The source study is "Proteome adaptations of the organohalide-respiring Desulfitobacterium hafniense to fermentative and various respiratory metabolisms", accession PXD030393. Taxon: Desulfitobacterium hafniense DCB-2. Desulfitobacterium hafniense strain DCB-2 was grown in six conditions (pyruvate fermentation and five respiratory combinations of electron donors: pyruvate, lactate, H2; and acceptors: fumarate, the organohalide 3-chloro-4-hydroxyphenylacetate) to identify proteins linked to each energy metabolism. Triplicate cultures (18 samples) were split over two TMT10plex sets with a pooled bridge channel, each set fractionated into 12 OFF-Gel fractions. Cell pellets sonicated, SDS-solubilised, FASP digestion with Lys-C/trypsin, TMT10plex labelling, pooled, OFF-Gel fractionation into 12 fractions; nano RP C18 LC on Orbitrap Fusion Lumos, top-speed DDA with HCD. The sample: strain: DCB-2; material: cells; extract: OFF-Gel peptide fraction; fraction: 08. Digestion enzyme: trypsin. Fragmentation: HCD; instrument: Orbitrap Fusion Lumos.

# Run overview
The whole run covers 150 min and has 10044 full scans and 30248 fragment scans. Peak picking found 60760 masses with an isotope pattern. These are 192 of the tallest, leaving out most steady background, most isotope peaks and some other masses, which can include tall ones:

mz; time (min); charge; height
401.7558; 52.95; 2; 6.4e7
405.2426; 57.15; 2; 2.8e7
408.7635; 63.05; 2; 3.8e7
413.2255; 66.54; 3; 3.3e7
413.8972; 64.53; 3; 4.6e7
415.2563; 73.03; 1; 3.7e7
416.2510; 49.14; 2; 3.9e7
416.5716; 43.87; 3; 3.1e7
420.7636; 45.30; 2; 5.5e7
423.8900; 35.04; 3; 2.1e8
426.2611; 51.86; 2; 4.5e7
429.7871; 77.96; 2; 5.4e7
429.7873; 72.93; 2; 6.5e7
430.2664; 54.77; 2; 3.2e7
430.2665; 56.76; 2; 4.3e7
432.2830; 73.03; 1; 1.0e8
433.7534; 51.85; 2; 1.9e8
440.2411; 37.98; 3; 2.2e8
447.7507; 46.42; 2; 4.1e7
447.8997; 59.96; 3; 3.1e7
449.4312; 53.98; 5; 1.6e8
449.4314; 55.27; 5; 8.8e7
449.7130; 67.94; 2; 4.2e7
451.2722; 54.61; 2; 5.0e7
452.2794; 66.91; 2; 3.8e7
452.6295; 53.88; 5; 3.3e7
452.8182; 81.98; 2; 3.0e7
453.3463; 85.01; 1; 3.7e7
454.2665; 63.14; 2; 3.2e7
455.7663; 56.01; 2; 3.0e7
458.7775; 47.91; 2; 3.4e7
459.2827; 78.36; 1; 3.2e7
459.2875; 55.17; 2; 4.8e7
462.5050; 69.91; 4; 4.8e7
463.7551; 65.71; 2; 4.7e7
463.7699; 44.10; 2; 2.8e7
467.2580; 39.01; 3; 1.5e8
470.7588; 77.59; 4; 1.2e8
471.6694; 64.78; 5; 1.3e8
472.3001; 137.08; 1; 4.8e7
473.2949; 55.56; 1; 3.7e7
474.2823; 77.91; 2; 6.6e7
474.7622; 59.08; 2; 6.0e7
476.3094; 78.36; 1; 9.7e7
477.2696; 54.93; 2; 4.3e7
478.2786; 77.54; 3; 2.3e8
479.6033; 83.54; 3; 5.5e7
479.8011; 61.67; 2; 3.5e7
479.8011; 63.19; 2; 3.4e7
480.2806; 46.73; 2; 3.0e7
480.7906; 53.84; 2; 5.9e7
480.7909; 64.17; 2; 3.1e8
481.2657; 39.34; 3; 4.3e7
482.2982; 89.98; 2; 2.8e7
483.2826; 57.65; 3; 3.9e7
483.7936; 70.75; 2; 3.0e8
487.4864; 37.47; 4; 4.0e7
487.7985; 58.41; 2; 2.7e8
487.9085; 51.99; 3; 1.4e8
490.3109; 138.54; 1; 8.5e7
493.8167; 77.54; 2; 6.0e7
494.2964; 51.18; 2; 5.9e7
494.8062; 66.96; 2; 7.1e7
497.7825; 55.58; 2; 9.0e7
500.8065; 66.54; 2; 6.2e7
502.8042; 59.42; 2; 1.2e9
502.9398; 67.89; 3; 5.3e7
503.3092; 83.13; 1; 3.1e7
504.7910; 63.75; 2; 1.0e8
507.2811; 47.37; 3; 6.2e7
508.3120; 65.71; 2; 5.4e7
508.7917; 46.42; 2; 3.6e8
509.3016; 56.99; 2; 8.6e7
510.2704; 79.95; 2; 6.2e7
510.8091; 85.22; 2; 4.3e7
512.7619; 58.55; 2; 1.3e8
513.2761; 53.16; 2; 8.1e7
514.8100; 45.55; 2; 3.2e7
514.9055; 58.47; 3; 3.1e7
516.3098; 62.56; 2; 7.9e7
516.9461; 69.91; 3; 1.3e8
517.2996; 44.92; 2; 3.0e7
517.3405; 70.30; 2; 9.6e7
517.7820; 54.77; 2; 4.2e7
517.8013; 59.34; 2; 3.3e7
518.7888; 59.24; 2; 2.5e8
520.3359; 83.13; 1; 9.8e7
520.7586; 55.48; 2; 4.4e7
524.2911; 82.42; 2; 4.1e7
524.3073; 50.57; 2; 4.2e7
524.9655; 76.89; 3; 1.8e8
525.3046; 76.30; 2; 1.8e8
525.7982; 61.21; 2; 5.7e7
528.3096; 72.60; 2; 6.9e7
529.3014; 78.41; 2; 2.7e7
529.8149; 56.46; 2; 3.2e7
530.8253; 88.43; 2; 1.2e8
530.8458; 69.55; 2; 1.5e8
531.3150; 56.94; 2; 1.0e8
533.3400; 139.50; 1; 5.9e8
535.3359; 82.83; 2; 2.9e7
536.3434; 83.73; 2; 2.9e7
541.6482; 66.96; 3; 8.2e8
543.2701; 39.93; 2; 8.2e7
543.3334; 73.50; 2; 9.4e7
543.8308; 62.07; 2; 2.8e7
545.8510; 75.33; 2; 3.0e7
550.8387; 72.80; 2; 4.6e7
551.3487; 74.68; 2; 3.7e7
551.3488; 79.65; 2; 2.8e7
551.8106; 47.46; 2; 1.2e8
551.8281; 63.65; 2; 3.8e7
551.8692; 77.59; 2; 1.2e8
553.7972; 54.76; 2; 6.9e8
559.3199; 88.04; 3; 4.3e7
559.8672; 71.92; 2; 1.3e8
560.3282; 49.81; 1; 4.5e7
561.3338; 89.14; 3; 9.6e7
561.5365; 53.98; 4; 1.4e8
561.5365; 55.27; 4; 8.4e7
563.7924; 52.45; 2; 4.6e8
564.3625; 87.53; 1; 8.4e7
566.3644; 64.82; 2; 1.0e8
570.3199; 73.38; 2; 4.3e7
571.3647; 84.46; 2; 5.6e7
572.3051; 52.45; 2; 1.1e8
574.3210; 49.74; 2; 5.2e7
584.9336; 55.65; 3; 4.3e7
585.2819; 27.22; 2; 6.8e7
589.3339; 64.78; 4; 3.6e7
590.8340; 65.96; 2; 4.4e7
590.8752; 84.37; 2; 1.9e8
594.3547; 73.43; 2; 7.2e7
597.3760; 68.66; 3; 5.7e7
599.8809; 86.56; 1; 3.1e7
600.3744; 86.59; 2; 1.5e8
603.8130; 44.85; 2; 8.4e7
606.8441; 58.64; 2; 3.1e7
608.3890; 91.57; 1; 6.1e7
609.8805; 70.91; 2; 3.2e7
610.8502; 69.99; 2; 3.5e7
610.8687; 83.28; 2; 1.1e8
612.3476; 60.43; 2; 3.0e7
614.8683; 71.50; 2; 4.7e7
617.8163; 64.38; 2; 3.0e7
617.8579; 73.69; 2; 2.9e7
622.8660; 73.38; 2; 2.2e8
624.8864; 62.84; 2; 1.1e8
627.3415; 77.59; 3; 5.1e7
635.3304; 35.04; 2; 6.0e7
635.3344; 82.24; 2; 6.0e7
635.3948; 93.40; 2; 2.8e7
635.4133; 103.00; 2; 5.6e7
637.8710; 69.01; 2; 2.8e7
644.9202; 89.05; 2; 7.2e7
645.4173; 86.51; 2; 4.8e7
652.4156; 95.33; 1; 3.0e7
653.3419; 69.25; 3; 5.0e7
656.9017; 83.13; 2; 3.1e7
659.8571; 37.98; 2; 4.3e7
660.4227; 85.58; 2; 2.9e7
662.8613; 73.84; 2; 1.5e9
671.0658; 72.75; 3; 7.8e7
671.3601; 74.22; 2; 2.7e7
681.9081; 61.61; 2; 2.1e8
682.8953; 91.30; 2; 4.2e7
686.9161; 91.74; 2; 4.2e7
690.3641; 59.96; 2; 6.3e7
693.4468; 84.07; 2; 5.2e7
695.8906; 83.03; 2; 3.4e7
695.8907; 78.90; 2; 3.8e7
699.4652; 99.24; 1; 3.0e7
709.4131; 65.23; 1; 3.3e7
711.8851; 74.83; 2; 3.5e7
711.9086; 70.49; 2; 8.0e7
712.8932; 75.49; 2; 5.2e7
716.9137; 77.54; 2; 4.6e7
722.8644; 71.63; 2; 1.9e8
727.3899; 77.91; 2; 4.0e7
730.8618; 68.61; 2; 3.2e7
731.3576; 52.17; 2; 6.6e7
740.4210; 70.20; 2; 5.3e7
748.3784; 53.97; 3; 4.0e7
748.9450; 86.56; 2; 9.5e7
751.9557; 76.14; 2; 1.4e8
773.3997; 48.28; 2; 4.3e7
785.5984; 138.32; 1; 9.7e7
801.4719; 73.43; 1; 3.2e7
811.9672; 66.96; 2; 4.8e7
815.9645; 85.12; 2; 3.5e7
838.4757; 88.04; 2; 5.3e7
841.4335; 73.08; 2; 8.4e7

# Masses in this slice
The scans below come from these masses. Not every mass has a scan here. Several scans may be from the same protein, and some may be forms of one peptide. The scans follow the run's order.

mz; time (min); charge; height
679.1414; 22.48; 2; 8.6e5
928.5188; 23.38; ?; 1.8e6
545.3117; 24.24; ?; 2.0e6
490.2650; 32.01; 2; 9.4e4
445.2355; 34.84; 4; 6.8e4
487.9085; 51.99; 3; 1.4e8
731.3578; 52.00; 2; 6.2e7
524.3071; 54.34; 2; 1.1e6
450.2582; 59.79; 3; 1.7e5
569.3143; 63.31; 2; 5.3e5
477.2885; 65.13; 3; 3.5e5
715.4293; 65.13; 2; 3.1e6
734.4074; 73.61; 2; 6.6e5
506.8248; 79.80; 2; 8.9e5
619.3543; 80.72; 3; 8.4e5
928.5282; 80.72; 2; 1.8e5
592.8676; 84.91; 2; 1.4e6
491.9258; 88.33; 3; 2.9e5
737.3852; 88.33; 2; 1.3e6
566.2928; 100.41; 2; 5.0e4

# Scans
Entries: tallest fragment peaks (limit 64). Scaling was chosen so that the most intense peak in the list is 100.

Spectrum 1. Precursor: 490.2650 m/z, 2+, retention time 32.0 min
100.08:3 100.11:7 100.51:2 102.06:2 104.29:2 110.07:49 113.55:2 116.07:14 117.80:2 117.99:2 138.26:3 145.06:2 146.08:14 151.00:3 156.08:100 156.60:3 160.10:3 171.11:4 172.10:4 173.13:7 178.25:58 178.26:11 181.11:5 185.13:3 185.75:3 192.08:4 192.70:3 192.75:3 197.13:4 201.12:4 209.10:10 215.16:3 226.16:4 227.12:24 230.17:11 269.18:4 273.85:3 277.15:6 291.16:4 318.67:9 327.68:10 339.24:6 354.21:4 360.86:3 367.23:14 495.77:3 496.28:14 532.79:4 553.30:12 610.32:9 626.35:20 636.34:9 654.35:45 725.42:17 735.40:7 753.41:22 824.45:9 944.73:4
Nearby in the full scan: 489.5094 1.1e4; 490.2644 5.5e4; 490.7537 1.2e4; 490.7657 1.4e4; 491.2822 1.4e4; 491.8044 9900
First choice: (+229.16)-HEGTVAH (confident, 99%)
Protein: DEAD/DEAH box helicase domain protein (Dhaf_0631, B8FV51)
Matched peaks:
- E immonium, 102.06
- H immonium, 110.07
- y1, 156.08
- internal-VA, 171.11
- internal-TV-CO, 173.13
- internal-TV, 201.12
- y2-H2O, 209.10
- y2, 227.12
- whole tag, 230.17
- b4-H2O^2+, 318.67
- b4^2+, 327.68
- a1, 339.24
- b1, 367.23
- b2, 496.28
- b3, 553.30
- a4, 626.35
- b4-H2O, 636.34
- b4, 654.35
- a5, 725.42
- b5-H2O, 735.40
- b5, 753.41
- b6, 824.45

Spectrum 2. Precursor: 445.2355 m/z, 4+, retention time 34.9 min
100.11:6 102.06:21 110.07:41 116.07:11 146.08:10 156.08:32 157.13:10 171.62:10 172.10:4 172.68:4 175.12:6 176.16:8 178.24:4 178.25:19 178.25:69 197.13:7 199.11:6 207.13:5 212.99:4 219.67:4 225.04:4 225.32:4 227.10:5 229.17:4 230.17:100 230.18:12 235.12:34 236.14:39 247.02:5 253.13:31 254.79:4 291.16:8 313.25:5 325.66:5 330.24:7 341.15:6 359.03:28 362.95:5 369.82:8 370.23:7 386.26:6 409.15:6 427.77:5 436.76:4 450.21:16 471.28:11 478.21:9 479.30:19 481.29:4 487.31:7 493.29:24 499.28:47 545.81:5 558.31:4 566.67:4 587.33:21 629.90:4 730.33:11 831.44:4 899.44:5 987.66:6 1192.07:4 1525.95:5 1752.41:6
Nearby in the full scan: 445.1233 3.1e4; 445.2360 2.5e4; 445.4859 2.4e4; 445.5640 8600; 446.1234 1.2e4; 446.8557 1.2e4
First choice: not identified

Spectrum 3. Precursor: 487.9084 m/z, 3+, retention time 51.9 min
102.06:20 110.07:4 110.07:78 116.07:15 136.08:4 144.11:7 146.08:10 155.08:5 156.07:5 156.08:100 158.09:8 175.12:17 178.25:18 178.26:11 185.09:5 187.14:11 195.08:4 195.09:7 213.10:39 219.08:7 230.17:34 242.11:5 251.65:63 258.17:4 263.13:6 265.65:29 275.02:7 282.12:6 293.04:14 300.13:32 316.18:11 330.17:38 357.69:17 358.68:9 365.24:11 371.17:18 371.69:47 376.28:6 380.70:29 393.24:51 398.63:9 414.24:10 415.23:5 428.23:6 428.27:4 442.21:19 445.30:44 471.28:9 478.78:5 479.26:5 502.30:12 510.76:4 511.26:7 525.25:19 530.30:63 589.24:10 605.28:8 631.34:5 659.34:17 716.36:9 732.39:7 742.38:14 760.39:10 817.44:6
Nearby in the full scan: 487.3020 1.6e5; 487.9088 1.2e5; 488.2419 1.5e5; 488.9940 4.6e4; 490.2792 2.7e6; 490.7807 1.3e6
First choice: (+229.16)-YHETIM(+15.99)AASGH (confident, 99%)
Protein: Hydrogenase (NiFe) small subunit HydA (Dhaf_2743, B8FWF7)
Matched peaks:
- E immonium, 102.06
- H immonium, 110.07
- Y immonium, 136.08
- y1, 156.08
- y2-H2O, 195.09
- y2, 213.10
- internal-M(+15.99)A, 219.08
- whole tag, 230.17
- b2^2+, 265.65
- y3-H2O, 282.12
- y3, 300.13
- b3^2+, 330.17
- a1, 365.24
- y4, 371.17
- b4-H2O^2+, 371.69
- b4^2+, 380.70
- b1, 393.24
- b5-H2O^2+, 428.23
- y5, 442.21
- a2, 502.30
- b6^2+, 510.76
- y6-CH4SO, 525.25
- b2, 530.30
- y6, 589.24
- a3, 631.34
- b3, 659.34
- a4, 732.39
- b4-H2O, 742.38
- b4, 760.39

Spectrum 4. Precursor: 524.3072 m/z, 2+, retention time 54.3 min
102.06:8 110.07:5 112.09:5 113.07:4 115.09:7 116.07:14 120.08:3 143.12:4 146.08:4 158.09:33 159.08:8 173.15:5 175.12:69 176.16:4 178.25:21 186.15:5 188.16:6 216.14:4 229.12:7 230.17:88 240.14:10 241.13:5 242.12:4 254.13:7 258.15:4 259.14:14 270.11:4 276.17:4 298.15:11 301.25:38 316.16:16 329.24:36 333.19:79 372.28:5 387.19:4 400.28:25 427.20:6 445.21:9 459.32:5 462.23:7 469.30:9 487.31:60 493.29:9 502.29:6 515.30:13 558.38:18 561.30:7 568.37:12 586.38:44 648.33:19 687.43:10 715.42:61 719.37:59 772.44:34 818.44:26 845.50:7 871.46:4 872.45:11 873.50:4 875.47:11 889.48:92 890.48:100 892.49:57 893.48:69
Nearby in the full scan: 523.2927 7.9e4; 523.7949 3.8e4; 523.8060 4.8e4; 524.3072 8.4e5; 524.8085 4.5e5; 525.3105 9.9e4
First choice: no reliable match

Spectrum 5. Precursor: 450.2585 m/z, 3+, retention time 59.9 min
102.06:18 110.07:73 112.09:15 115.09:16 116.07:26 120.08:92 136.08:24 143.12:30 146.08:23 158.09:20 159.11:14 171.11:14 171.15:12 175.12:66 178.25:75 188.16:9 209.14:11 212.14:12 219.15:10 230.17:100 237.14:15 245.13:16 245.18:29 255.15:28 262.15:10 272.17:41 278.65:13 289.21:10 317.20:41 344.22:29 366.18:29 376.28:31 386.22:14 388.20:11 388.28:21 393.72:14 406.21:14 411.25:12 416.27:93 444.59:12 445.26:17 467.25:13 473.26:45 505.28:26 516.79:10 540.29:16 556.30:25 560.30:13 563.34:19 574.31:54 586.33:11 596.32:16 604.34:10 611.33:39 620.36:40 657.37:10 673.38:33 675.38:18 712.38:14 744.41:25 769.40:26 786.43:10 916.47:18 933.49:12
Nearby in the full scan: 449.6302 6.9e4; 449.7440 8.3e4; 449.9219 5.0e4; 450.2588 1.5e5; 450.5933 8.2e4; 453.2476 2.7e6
First choice: (+229.16)-SVFGTAERPR (confident, 99%)
Protein: Large ribosomal subunit protein uL18 (rplR, B8G1Y2)
Matched peaks:
- E immonium, 102.06
- R-NH3 immonium, 112.09
- F immonium, 120.08
- y1-NH3, 158.09
- y1, 175.12
- whole tag, 230.17
- y2-NH3, 255.15
- y2, 272.17
- a1, 289.21
- b1, 317.20
- a2, 388.28
- y7^2+, 393.72
- y3-NH3, 411.25
- b2, 416.27
- y8^2+, 467.25
- y9^2+, 516.79
- y4-NH3, 540.29
- b3, 563.34
- y5-NH3, 611.33
- b4, 620.36
- y6-NH3, 712.38
- y7-NH3, 769.40
- y7, 786.43
- y8-NH3, 916.47
- y8, 933.49

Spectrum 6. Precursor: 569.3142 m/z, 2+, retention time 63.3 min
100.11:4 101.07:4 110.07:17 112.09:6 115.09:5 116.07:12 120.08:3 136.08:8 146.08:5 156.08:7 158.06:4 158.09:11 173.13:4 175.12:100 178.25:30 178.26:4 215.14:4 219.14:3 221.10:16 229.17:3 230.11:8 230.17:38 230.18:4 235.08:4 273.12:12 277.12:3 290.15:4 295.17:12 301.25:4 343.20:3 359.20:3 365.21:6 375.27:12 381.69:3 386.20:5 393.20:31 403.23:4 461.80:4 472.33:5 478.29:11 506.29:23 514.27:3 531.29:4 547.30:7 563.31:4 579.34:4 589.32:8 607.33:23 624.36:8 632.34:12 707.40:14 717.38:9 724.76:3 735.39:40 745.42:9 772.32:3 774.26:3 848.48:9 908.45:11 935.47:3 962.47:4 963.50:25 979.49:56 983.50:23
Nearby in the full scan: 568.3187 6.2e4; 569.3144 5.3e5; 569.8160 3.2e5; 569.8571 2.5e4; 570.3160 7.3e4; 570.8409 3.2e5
First choice: (+229.16)-M(+31.99)ITQIDR (fairly confident, 90%)
Protein: Large ribosomal subunit protein uL18 (rplR, B8G1Y2)
Matched peaks:
- Q immonium, 101.07
- R-NH3 immonium, 112.09
- y1-NH3, 158.09
- y1, 175.12
- internal-IT, 215.14
- internal-TQ, 230.11
- whole tag, 230.17
- y2-NH3, 273.12
- y2, 290.15
- internal-ITQ, 343.20
- a1, 365.21
- y3-NH3, 386.20
- b1, 393.20
- y3, 403.23
- a2, 478.29
- b2, 506.29
- y4-NH3, 514.27
- y4, 531.29
- a3, 579.34
- b3-H2O, 589.32
- b3, 607.33
- y5, 632.34
- a4, 707.40
- b4-H2O, 717.38
- b4, 735.39
- y6, 745.42
- b5, 848.48
- b6, 963.50

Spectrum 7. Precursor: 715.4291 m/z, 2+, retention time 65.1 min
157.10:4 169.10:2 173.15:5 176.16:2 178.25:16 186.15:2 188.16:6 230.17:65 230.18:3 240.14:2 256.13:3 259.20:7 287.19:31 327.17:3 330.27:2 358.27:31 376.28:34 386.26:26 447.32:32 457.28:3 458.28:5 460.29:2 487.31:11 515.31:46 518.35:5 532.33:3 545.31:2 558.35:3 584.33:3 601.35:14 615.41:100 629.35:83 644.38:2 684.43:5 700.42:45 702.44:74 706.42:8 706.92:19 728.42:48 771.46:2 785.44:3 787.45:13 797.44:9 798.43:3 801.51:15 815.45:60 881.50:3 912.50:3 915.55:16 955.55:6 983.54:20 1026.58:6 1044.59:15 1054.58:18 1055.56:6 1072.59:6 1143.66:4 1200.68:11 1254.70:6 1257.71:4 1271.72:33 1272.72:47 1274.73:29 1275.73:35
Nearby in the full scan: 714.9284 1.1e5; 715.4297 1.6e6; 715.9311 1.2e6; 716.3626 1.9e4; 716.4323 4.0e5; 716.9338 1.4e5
First choice: (+229.16)-GVENVSPAAK(+229.16) (confident, 99%)
Protein: 2-hydroxyglutaryl-CoA dehydratase D-component (Dhaf_3912, B8FSD9)
Matched peaks:
- internal-PA, 169.10
- whole tag, 230.17
- internal-PAA, 240.14
- internal-SPA, 256.13
- a1, 259.20
- b1, 287.19
- internal-SPAA, 327.17
- a2, 358.27
- y1, 376.28
- b2, 386.26
- y2, 447.32
- y7^2+, 458.28
- a3, 487.31
- b3, 515.31
- y3, 518.35
- a4, 601.35
- y4, 615.41
- b4, 629.35
- y5-H2O, 684.43
- a5, 700.42
- y5, 702.44
- p-H2O^2+, 706.42
- p-NH3^2+, 706.92
- b5, 728.42
- a6, 787.45
- b6-H2O, 797.44
- b6-NH3, 798.43
- y6, 801.51
- b6, 815.45
- b7, 912.50
- y7, 915.55
- a8, 955.55
- b8, 983.54
- y8-H2O, 1026.58
- y8, 1044.59
- b9, 1054.58
- y9, 1143.66

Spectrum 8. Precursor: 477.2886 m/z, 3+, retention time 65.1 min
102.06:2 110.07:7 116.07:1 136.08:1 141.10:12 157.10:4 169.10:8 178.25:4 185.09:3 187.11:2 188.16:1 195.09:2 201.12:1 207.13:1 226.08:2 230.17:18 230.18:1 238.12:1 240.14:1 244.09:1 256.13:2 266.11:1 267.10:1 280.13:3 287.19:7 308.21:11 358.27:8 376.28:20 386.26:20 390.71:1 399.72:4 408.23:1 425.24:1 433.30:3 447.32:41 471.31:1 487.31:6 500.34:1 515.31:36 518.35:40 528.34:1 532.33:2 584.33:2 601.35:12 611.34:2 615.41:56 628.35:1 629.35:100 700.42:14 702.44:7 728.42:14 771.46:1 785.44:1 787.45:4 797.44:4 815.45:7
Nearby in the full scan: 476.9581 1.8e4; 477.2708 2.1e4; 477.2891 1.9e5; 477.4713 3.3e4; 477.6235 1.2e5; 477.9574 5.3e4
Same neutral mass as scan 7, in a different charge state and at about the same time. Recurring here: scan 7's b4, b5, b6, y1, y2, y3, y4 and y5.
First choice: (+229.16)-GVENVSPAAK(+229.16) (confident, 99%)
Protein: 2-hydroxyglutaryl-CoA dehydratase D-component (Dhaf_3912, B8FSD9)
Matched peaks:
- E immonium, 102.06
- internal-PA-CO, 141.10
- internal-SP-CO, 157.10
- internal-PA, 169.10
- internal-SP, 185.09
- internal-VS, 187.11
- internal-EN-H2O, 226.08
- whole tag, 230.17
- internal-SPA-H2O, 238.12
- internal-PAA, 240.14
- internal-EN, 244.09
- internal-SPA, 256.13
- b1, 287.19
- y4^2+, 308.21
- a2, 358.27
- y1, 376.28
- b2, 386.26
- y2, 447.32
- a3, 487.31
- y3-H2O, 500.34
- b3, 515.31
- y3, 518.35
- a4, 601.35
- b4-H2O, 611.34
- y4, 615.41
- b4, 629.35
- a5, 700.42
- y5, 702.44
- b5, 728.42
- a6, 787.45
- b6-H2O, 797.44
- b6, 815.45

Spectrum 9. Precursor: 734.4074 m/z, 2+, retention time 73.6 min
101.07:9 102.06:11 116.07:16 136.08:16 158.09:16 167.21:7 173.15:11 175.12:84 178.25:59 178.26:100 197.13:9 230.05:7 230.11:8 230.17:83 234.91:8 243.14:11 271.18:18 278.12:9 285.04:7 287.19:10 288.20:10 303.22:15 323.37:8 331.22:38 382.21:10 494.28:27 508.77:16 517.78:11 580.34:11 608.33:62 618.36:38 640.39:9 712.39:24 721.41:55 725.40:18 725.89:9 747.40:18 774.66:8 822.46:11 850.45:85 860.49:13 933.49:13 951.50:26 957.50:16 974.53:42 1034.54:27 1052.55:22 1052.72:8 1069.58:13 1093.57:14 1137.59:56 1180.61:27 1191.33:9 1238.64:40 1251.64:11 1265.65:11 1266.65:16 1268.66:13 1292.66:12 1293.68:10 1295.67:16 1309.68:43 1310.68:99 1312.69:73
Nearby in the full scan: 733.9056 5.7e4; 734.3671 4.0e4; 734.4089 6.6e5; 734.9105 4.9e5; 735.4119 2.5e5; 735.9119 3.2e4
First choice: (+229.16)-TYNLETTQIR (confident, 99%)
Protein: 2-hydroxyglutaryl-CoA dehydratase D-component (Dhaf_3912, B8FSD9)
Matched peaks:
- Q immonium, 101.07
- E immonium, 102.06
- Y immonium, 136.08
- y1-NH3, 158.09
- y1, 175.12
- internal-TQ, 230.11
- whole tag, 230.17
- internal-LE, 243.14
- y2-NH3, 271.18
- internal-YN, 278.12
- y2, 288.20
- a1, 303.22
- b1, 331.22
- b2, 494.28
- a3, 580.34
- b3, 608.33
- y5, 618.36
- b4, 721.41
- p-H2O^2+, 725.40
- p-NH3^2+, 725.89
- y6, 747.40
- a5, 822.46
- b5, 850.45
- y7, 860.49
- b6-H2O, 933.49
- b6, 951.50
- y8-NH3, 957.50
- y8, 974.53
- b7-H2O, 1034.54
- b7, 1052.55
- y9, 1137.59
- b8, 1180.61

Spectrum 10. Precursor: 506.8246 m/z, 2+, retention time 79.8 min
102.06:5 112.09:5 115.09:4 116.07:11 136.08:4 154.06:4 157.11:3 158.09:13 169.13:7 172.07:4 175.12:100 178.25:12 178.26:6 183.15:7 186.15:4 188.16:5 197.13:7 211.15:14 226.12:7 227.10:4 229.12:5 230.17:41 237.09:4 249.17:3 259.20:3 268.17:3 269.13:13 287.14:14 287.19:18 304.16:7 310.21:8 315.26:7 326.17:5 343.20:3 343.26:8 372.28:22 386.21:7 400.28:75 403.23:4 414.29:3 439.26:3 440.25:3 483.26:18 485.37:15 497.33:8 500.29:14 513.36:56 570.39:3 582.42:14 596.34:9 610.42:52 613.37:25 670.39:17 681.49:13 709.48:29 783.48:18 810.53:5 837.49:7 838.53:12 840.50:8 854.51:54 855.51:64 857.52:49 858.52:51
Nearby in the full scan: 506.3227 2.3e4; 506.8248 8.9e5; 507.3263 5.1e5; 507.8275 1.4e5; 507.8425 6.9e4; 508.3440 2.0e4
First choice: (+229.16)-LGIPVER (fairly confident, 85%); (+229.16)-GLPLVER (doubtful, 5%)
The fragments do not clearly separate these candidates.
Protein: DEAD/DEAH box helicase domain protein (Dhaf_0631, B8FV51)
Matched peaks for the first candidate:
- E immonium, 102.06
- R-NH3 immonium, 112.09
- y1-H2O, 157.11
- y1-NH3, 158.09
- internal-PV-CO, 169.13
- y1, 175.12
- internal-IP-CO, 183.15
- internal-PV, 197.13
- internal-IP, 211.15
- internal-VE, 229.12
- whole tag, 230.17
- internal-GIP, 268.17
- y2-NH3, 287.14
- y2, 304.16
- internal-IPV, 310.21
- a1, 315.26
- internal-PVE, 326.17
- b1, 343.26
- a2, 372.28
- y3-NH3, 386.21
- b2, 400.28
- y3, 403.23
- internal-IPVE, 439.26
- y4-NH3, 483.26
- a3, 485.37
- y4, 500.29
- b3, 513.36
- a4, 582.42
- y5-NH3, 596.34
- b4, 610.42
- y5, 613.37
- y6, 670.39
- a5, 681.49
- b5, 709.48
- a6, 810.53
- b6, 838.53

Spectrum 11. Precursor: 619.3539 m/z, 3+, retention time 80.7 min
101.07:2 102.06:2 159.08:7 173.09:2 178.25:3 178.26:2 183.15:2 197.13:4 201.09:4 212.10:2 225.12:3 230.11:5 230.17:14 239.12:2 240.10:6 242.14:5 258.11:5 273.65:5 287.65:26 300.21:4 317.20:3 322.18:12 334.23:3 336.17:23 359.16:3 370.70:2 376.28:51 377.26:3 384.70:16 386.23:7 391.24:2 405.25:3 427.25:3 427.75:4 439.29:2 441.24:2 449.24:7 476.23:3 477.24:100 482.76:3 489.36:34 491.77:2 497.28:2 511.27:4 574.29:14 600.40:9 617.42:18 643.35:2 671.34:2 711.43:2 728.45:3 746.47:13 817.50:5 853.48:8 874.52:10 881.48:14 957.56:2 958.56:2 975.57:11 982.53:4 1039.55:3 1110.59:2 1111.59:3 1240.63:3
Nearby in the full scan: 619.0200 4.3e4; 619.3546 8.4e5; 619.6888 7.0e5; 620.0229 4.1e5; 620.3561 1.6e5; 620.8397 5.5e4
First choice: (+229.16)-SC(+57.02)PPPITGAEQLK(+229.16) (confident, 99%)
Protein: 2-hydroxyglutaryl-CoA dehydratase D-component (Dhaf_3912, B8FSD9)
Matched peaks:
- Q immonium, 101.07
- E immonium, 102.06
- internal-TG, 159.08
- internal-AE-CO, 173.09
- internal-AE, 201.09
- internal-TGA-H2O, 212.10
- internal-TGA, 230.11
- whole tag, 230.17
- internal-EQ-H2O, 240.10
- internal-EQ, 258.11
- b1, 317.20
- internal-TGAE, 359.16
- y1, 376.28
- internal-PPPI, 405.25
- a2, 449.24
- b2, 477.24
- y2, 489.36
- b3, 574.29
- y3-NH3, 600.40
- y3, 617.42
- a4, 643.35
- b4, 671.34
- y4-H2O, 728.45
- y4, 746.47
- y5, 817.50
- a6, 853.48
- y6, 874.52
- b6, 881.48
- y7-H2O, 957.56
- y7, 975.57
- b7, 982.53
- b8, 1039.55
- b9, 1110.59
- b9 M+1, 1111.59

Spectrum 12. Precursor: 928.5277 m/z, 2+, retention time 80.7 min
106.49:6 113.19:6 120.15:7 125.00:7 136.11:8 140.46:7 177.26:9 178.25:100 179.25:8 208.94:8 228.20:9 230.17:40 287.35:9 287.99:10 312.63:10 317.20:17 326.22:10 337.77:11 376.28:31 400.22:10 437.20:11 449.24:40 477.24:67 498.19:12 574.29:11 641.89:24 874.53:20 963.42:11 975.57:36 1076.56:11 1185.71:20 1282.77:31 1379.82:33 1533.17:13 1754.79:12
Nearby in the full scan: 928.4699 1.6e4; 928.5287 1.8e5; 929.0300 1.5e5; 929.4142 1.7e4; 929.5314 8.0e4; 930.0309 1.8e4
The same neutral mass as scan 11, at another charge and at about the same time. The peaks in common include scan 11's b1, b2, b3, y1, y6 and y7.
First choice: (+229.16)-SC(+57.02)PPPITGAEQLK(+229.16) (confident, 99%)
Protein: 2-hydroxyglutaryl-CoA dehydratase D-component (Dhaf_3912, B8FSD9)
Matched peaks:
- whole tag, 230.17
- b1, 317.20
- y1, 376.28
- a2, 449.24
- b2, 477.24
- b3, 574.29
- y10^2+, 641.89
- y6, 874.53
- y7, 975.57
- y9, 1185.71
- y10, 1282.77
- y11, 1379.82

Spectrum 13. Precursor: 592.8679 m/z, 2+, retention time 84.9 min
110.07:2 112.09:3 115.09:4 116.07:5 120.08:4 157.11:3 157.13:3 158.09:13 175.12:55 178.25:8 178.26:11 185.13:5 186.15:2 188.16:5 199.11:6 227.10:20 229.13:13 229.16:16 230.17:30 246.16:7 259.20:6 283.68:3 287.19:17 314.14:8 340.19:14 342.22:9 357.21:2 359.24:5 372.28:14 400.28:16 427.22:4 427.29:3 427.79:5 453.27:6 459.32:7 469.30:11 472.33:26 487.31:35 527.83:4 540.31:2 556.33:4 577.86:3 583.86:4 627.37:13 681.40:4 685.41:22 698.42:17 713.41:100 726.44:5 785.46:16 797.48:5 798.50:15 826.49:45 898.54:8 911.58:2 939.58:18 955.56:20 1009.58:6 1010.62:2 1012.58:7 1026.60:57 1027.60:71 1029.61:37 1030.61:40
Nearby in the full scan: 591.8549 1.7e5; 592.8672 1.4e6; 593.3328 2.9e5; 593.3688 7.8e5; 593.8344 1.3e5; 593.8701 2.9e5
First choice: (+229.16)-GLSPEILAR (confident, 99%)
Protein: Putative tRNA (cytidine(34)-2'-O)-methyltransferase (Dhaf_2405, B8FTJ9)
Matched peaks:
- R-NH3 immonium, 112.09
- y1-H2O, 157.11
- internal-LA-CO, 157.13
- y1-NH3, 158.09
- y1, 175.12
- internal-LA, 185.13
- internal-PE-CO, 199.11
- internal-PE, 227.10
- y2-NH3, 229.13
- whole tag, 230.17
- y2, 246.16
- a1, 259.20
- b1, 287.19
- internal-SPE, 314.14
- internal-PEI, 340.19
- y3-NH3, 342.22
- y3, 359.24
- a2, 372.28
- b2, 400.28
- internal-LSPE, 427.22
- internal-PEIL, 453.27
- a3, 459.32
- b3-H2O, 469.30
- y4, 472.33
- b3, 487.31
- p-H2O^2+, 583.86
- y6-NH3, 681.40
- a5, 685.41
- y6, 698.42
- b5, 713.41
- y7, 785.46
- a6, 798.50
- b6, 826.49
- y8, 898.54
- a7, 911.58
- b7, 939.58
- b8, 1010.62

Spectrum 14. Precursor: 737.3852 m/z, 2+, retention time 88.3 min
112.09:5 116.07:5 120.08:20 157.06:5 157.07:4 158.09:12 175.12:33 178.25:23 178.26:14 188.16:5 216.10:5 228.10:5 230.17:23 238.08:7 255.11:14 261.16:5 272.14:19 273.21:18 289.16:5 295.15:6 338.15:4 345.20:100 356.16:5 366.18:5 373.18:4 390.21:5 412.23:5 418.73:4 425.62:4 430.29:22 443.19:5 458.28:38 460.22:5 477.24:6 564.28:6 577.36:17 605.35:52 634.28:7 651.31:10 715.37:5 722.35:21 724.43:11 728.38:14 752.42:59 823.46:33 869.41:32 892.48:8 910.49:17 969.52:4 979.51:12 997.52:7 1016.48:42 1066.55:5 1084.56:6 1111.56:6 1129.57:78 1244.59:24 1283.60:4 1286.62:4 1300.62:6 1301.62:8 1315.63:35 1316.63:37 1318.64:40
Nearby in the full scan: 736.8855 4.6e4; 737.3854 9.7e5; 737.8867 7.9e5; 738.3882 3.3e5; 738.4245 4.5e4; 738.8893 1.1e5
First choice: (+229.16)-DLFFASSSTNR (confident, 99%)
Protein: DEAD/DEAH box helicase domain protein (Dhaf_0631, B8FV51)
Matched peaks:
- R-NH3 immonium, 112.09
- F immonium, 120.08
- y1-NH3, 158.09
- y1, 175.12
- internal-TN, 216.10
- whole tag, 230.17
- internal-LF, 261.16
- y2-NH3, 272.14
- y2, 289.16
- internal-FF, 295.15
- b1, 345.20
- internal-FFA, 366.18
- y3-NH3, 373.18
- y3, 390.21
- a2, 430.29
- b2, 458.28
- y4-NH3, 460.22
- y4, 477.24
- y5, 564.28
- a3, 577.36
- b3, 605.35
- y6-NH3, 634.28
- y6, 651.31
- y7, 722.35
- a4, 724.43
- p-H2O^2+, 728.38
- b4, 752.42
- b5, 823.46
- y8, 869.41
- b6-H2O, 892.48
- b6, 910.49
- a7, 969.52
- b7-H2O, 979.51
- b7, 997.52
- y9, 1016.48
- b8-H2O, 1066.55
- b8, 1084.56
- y10-H2O, 1111.56
- y10, 1129.57

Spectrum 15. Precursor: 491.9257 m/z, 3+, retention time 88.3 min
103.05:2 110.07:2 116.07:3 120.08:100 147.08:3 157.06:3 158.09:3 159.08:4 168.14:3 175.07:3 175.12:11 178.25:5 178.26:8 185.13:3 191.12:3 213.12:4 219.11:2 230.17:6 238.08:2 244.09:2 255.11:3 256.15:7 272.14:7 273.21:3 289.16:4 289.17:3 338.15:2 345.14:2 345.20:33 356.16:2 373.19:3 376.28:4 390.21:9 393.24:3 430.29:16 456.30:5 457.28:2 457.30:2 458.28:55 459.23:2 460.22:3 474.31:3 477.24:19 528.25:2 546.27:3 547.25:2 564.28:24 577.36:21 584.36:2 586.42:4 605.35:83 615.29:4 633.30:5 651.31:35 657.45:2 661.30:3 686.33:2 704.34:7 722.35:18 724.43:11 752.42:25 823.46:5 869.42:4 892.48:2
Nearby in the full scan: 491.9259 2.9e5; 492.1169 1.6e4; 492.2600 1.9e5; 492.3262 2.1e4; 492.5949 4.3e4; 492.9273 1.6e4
Same neutral mass as scan 14, at another charge and at about the same time. Recurring here: that scan's y1, y2, y3, y4, y5, y6, y7 and y8.
First choice: (+229.16)-DLFFASSSTNR (confident, 99%)
Protein: DEAD/DEAH box helicase domain protein (Dhaf_0631, B8FV51)
Matched peaks:
- F immonium, 120.08
- internal-SS-CO, 147.08
- internal-SS-H2O, 157.06
- y1-NH3, 158.09
- internal-AS, 159.08
- internal-SS, 175.07
- y1, 175.12
- internal-FA-CO, 191.12
- internal-FA, 219.11
- whole tag, 230.17
- y2-NH3, 272.14
- y2, 289.16
- b1, 345.20
- y3-NH3, 373.19
- y3, 390.21
- a2, 430.29
- b2, 458.28
- y4-H2O, 459.23
- y4-NH3, 460.22
- y4, 477.24
- y5-H2O, 546.27
- y5-NH3, 547.25
- y5, 564.28
- a3, 577.36
- b3, 605.35
- y6-H2O, 633.30
- y6, 651.31
- y7-H2O, 704.34
- y7, 722.35
- a4, 724.43
- b4, 752.42
- b5, 823.46
- y8, 869.42
- b6-H2O, 892.48

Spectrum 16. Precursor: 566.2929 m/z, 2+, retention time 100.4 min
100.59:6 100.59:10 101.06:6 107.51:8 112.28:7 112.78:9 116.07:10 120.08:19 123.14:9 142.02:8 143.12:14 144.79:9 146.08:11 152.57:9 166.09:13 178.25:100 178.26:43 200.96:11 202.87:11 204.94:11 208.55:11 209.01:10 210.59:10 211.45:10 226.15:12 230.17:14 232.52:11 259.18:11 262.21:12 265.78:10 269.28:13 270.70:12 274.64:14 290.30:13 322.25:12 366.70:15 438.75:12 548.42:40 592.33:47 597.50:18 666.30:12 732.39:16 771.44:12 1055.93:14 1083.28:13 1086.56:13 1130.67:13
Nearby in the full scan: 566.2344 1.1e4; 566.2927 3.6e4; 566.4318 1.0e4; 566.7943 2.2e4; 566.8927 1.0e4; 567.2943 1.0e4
First choice: no confident match

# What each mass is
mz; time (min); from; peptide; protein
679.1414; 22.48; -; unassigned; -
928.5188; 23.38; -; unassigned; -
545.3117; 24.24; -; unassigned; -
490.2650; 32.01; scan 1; (+229.16)-HEGTVAH; DEAD/DEAH box helicase domain protein (B8FV51)
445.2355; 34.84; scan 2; unassigned; -
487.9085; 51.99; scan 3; (+229.16)-YHETIM(+15.99)AASGH; Hydrogenase (NiFe) small subunit HydA (B8FWF7)
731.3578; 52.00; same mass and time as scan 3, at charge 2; (+229.16)-YHETIM(+15.99)AASGH; Hydrogenase (NiFe) small subunit HydA (B8FWF7)
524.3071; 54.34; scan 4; unassigned; -
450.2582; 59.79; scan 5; (+229.16)-SVFGTAERPR; rplR
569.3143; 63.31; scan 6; (+229.16)-M(+31.99)ITQIDR; rplR
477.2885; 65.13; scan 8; (+229.16)-GVENVSPAAK(+229.16); 2-hydroxyglutaryl-CoA dehydratase D-component (B8FSD9)
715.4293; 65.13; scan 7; (+229.16)-GVENVSPAAK(+229.16); 2-hydroxyglutaryl-CoA dehydratase D-component (B8FSD9)
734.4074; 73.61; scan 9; (+229.16)-TYNLETTQIR; 2-hydroxyglutaryl-CoA dehydratase D-component (B8FSD9)
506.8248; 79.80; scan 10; (+229.16)-LGIPVER; DEAD/DEAH box helicase domain protein (B8FV51)
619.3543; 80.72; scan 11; (+229.16)-SC(+57.02)PPPITGAEQLK(+229.16); 2-hydroxyglutaryl-CoA dehydratase D-component (B8FSD9)
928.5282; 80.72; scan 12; (+229.16)-SC(+57.02)PPPITGAEQLK(+229.16); 2-hydroxyglutaryl-CoA dehydratase D-component (B8FSD9)
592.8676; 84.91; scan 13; (+229.16)-GLSPEILAR; Putative tRNA (cytidine(34)-2'-O)-methyltransferase (B8FTJ9)
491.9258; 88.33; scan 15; (+229.16)-DLFFASSSTNR; DEAD/DEAH box helicase domain protein (B8FV51)
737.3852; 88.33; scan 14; (+229.16)-DLFFASSSTNR; DEAD/DEAH box helicase domain protein (B8FV51)
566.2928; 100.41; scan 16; unassigned; -

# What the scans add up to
- Scans 1, 10, 14 and 15: 3 peptides of DEAD/DEAH box helicase domain protein (Dhaf_0631, B8FV51). These scans cover residues 361-367, 969-979 and 1509-1515 of its 1740 residues.
- Scans 5 and 6: 2 peptides of Large ribosomal subunit protein uL18 (rplR, B8G1Y2). These scans cover residues 1-7 and 21-30 of its 122 residues.
- Scans 7, 8, 9, 11 and 12: 3 peptides of 2-hydroxyglutaryl-CoA dehydratase D-component (Dhaf_3912, B8FSD9). These scans cover residues 188-200, 232-241 and 338-347 of its 384 residues.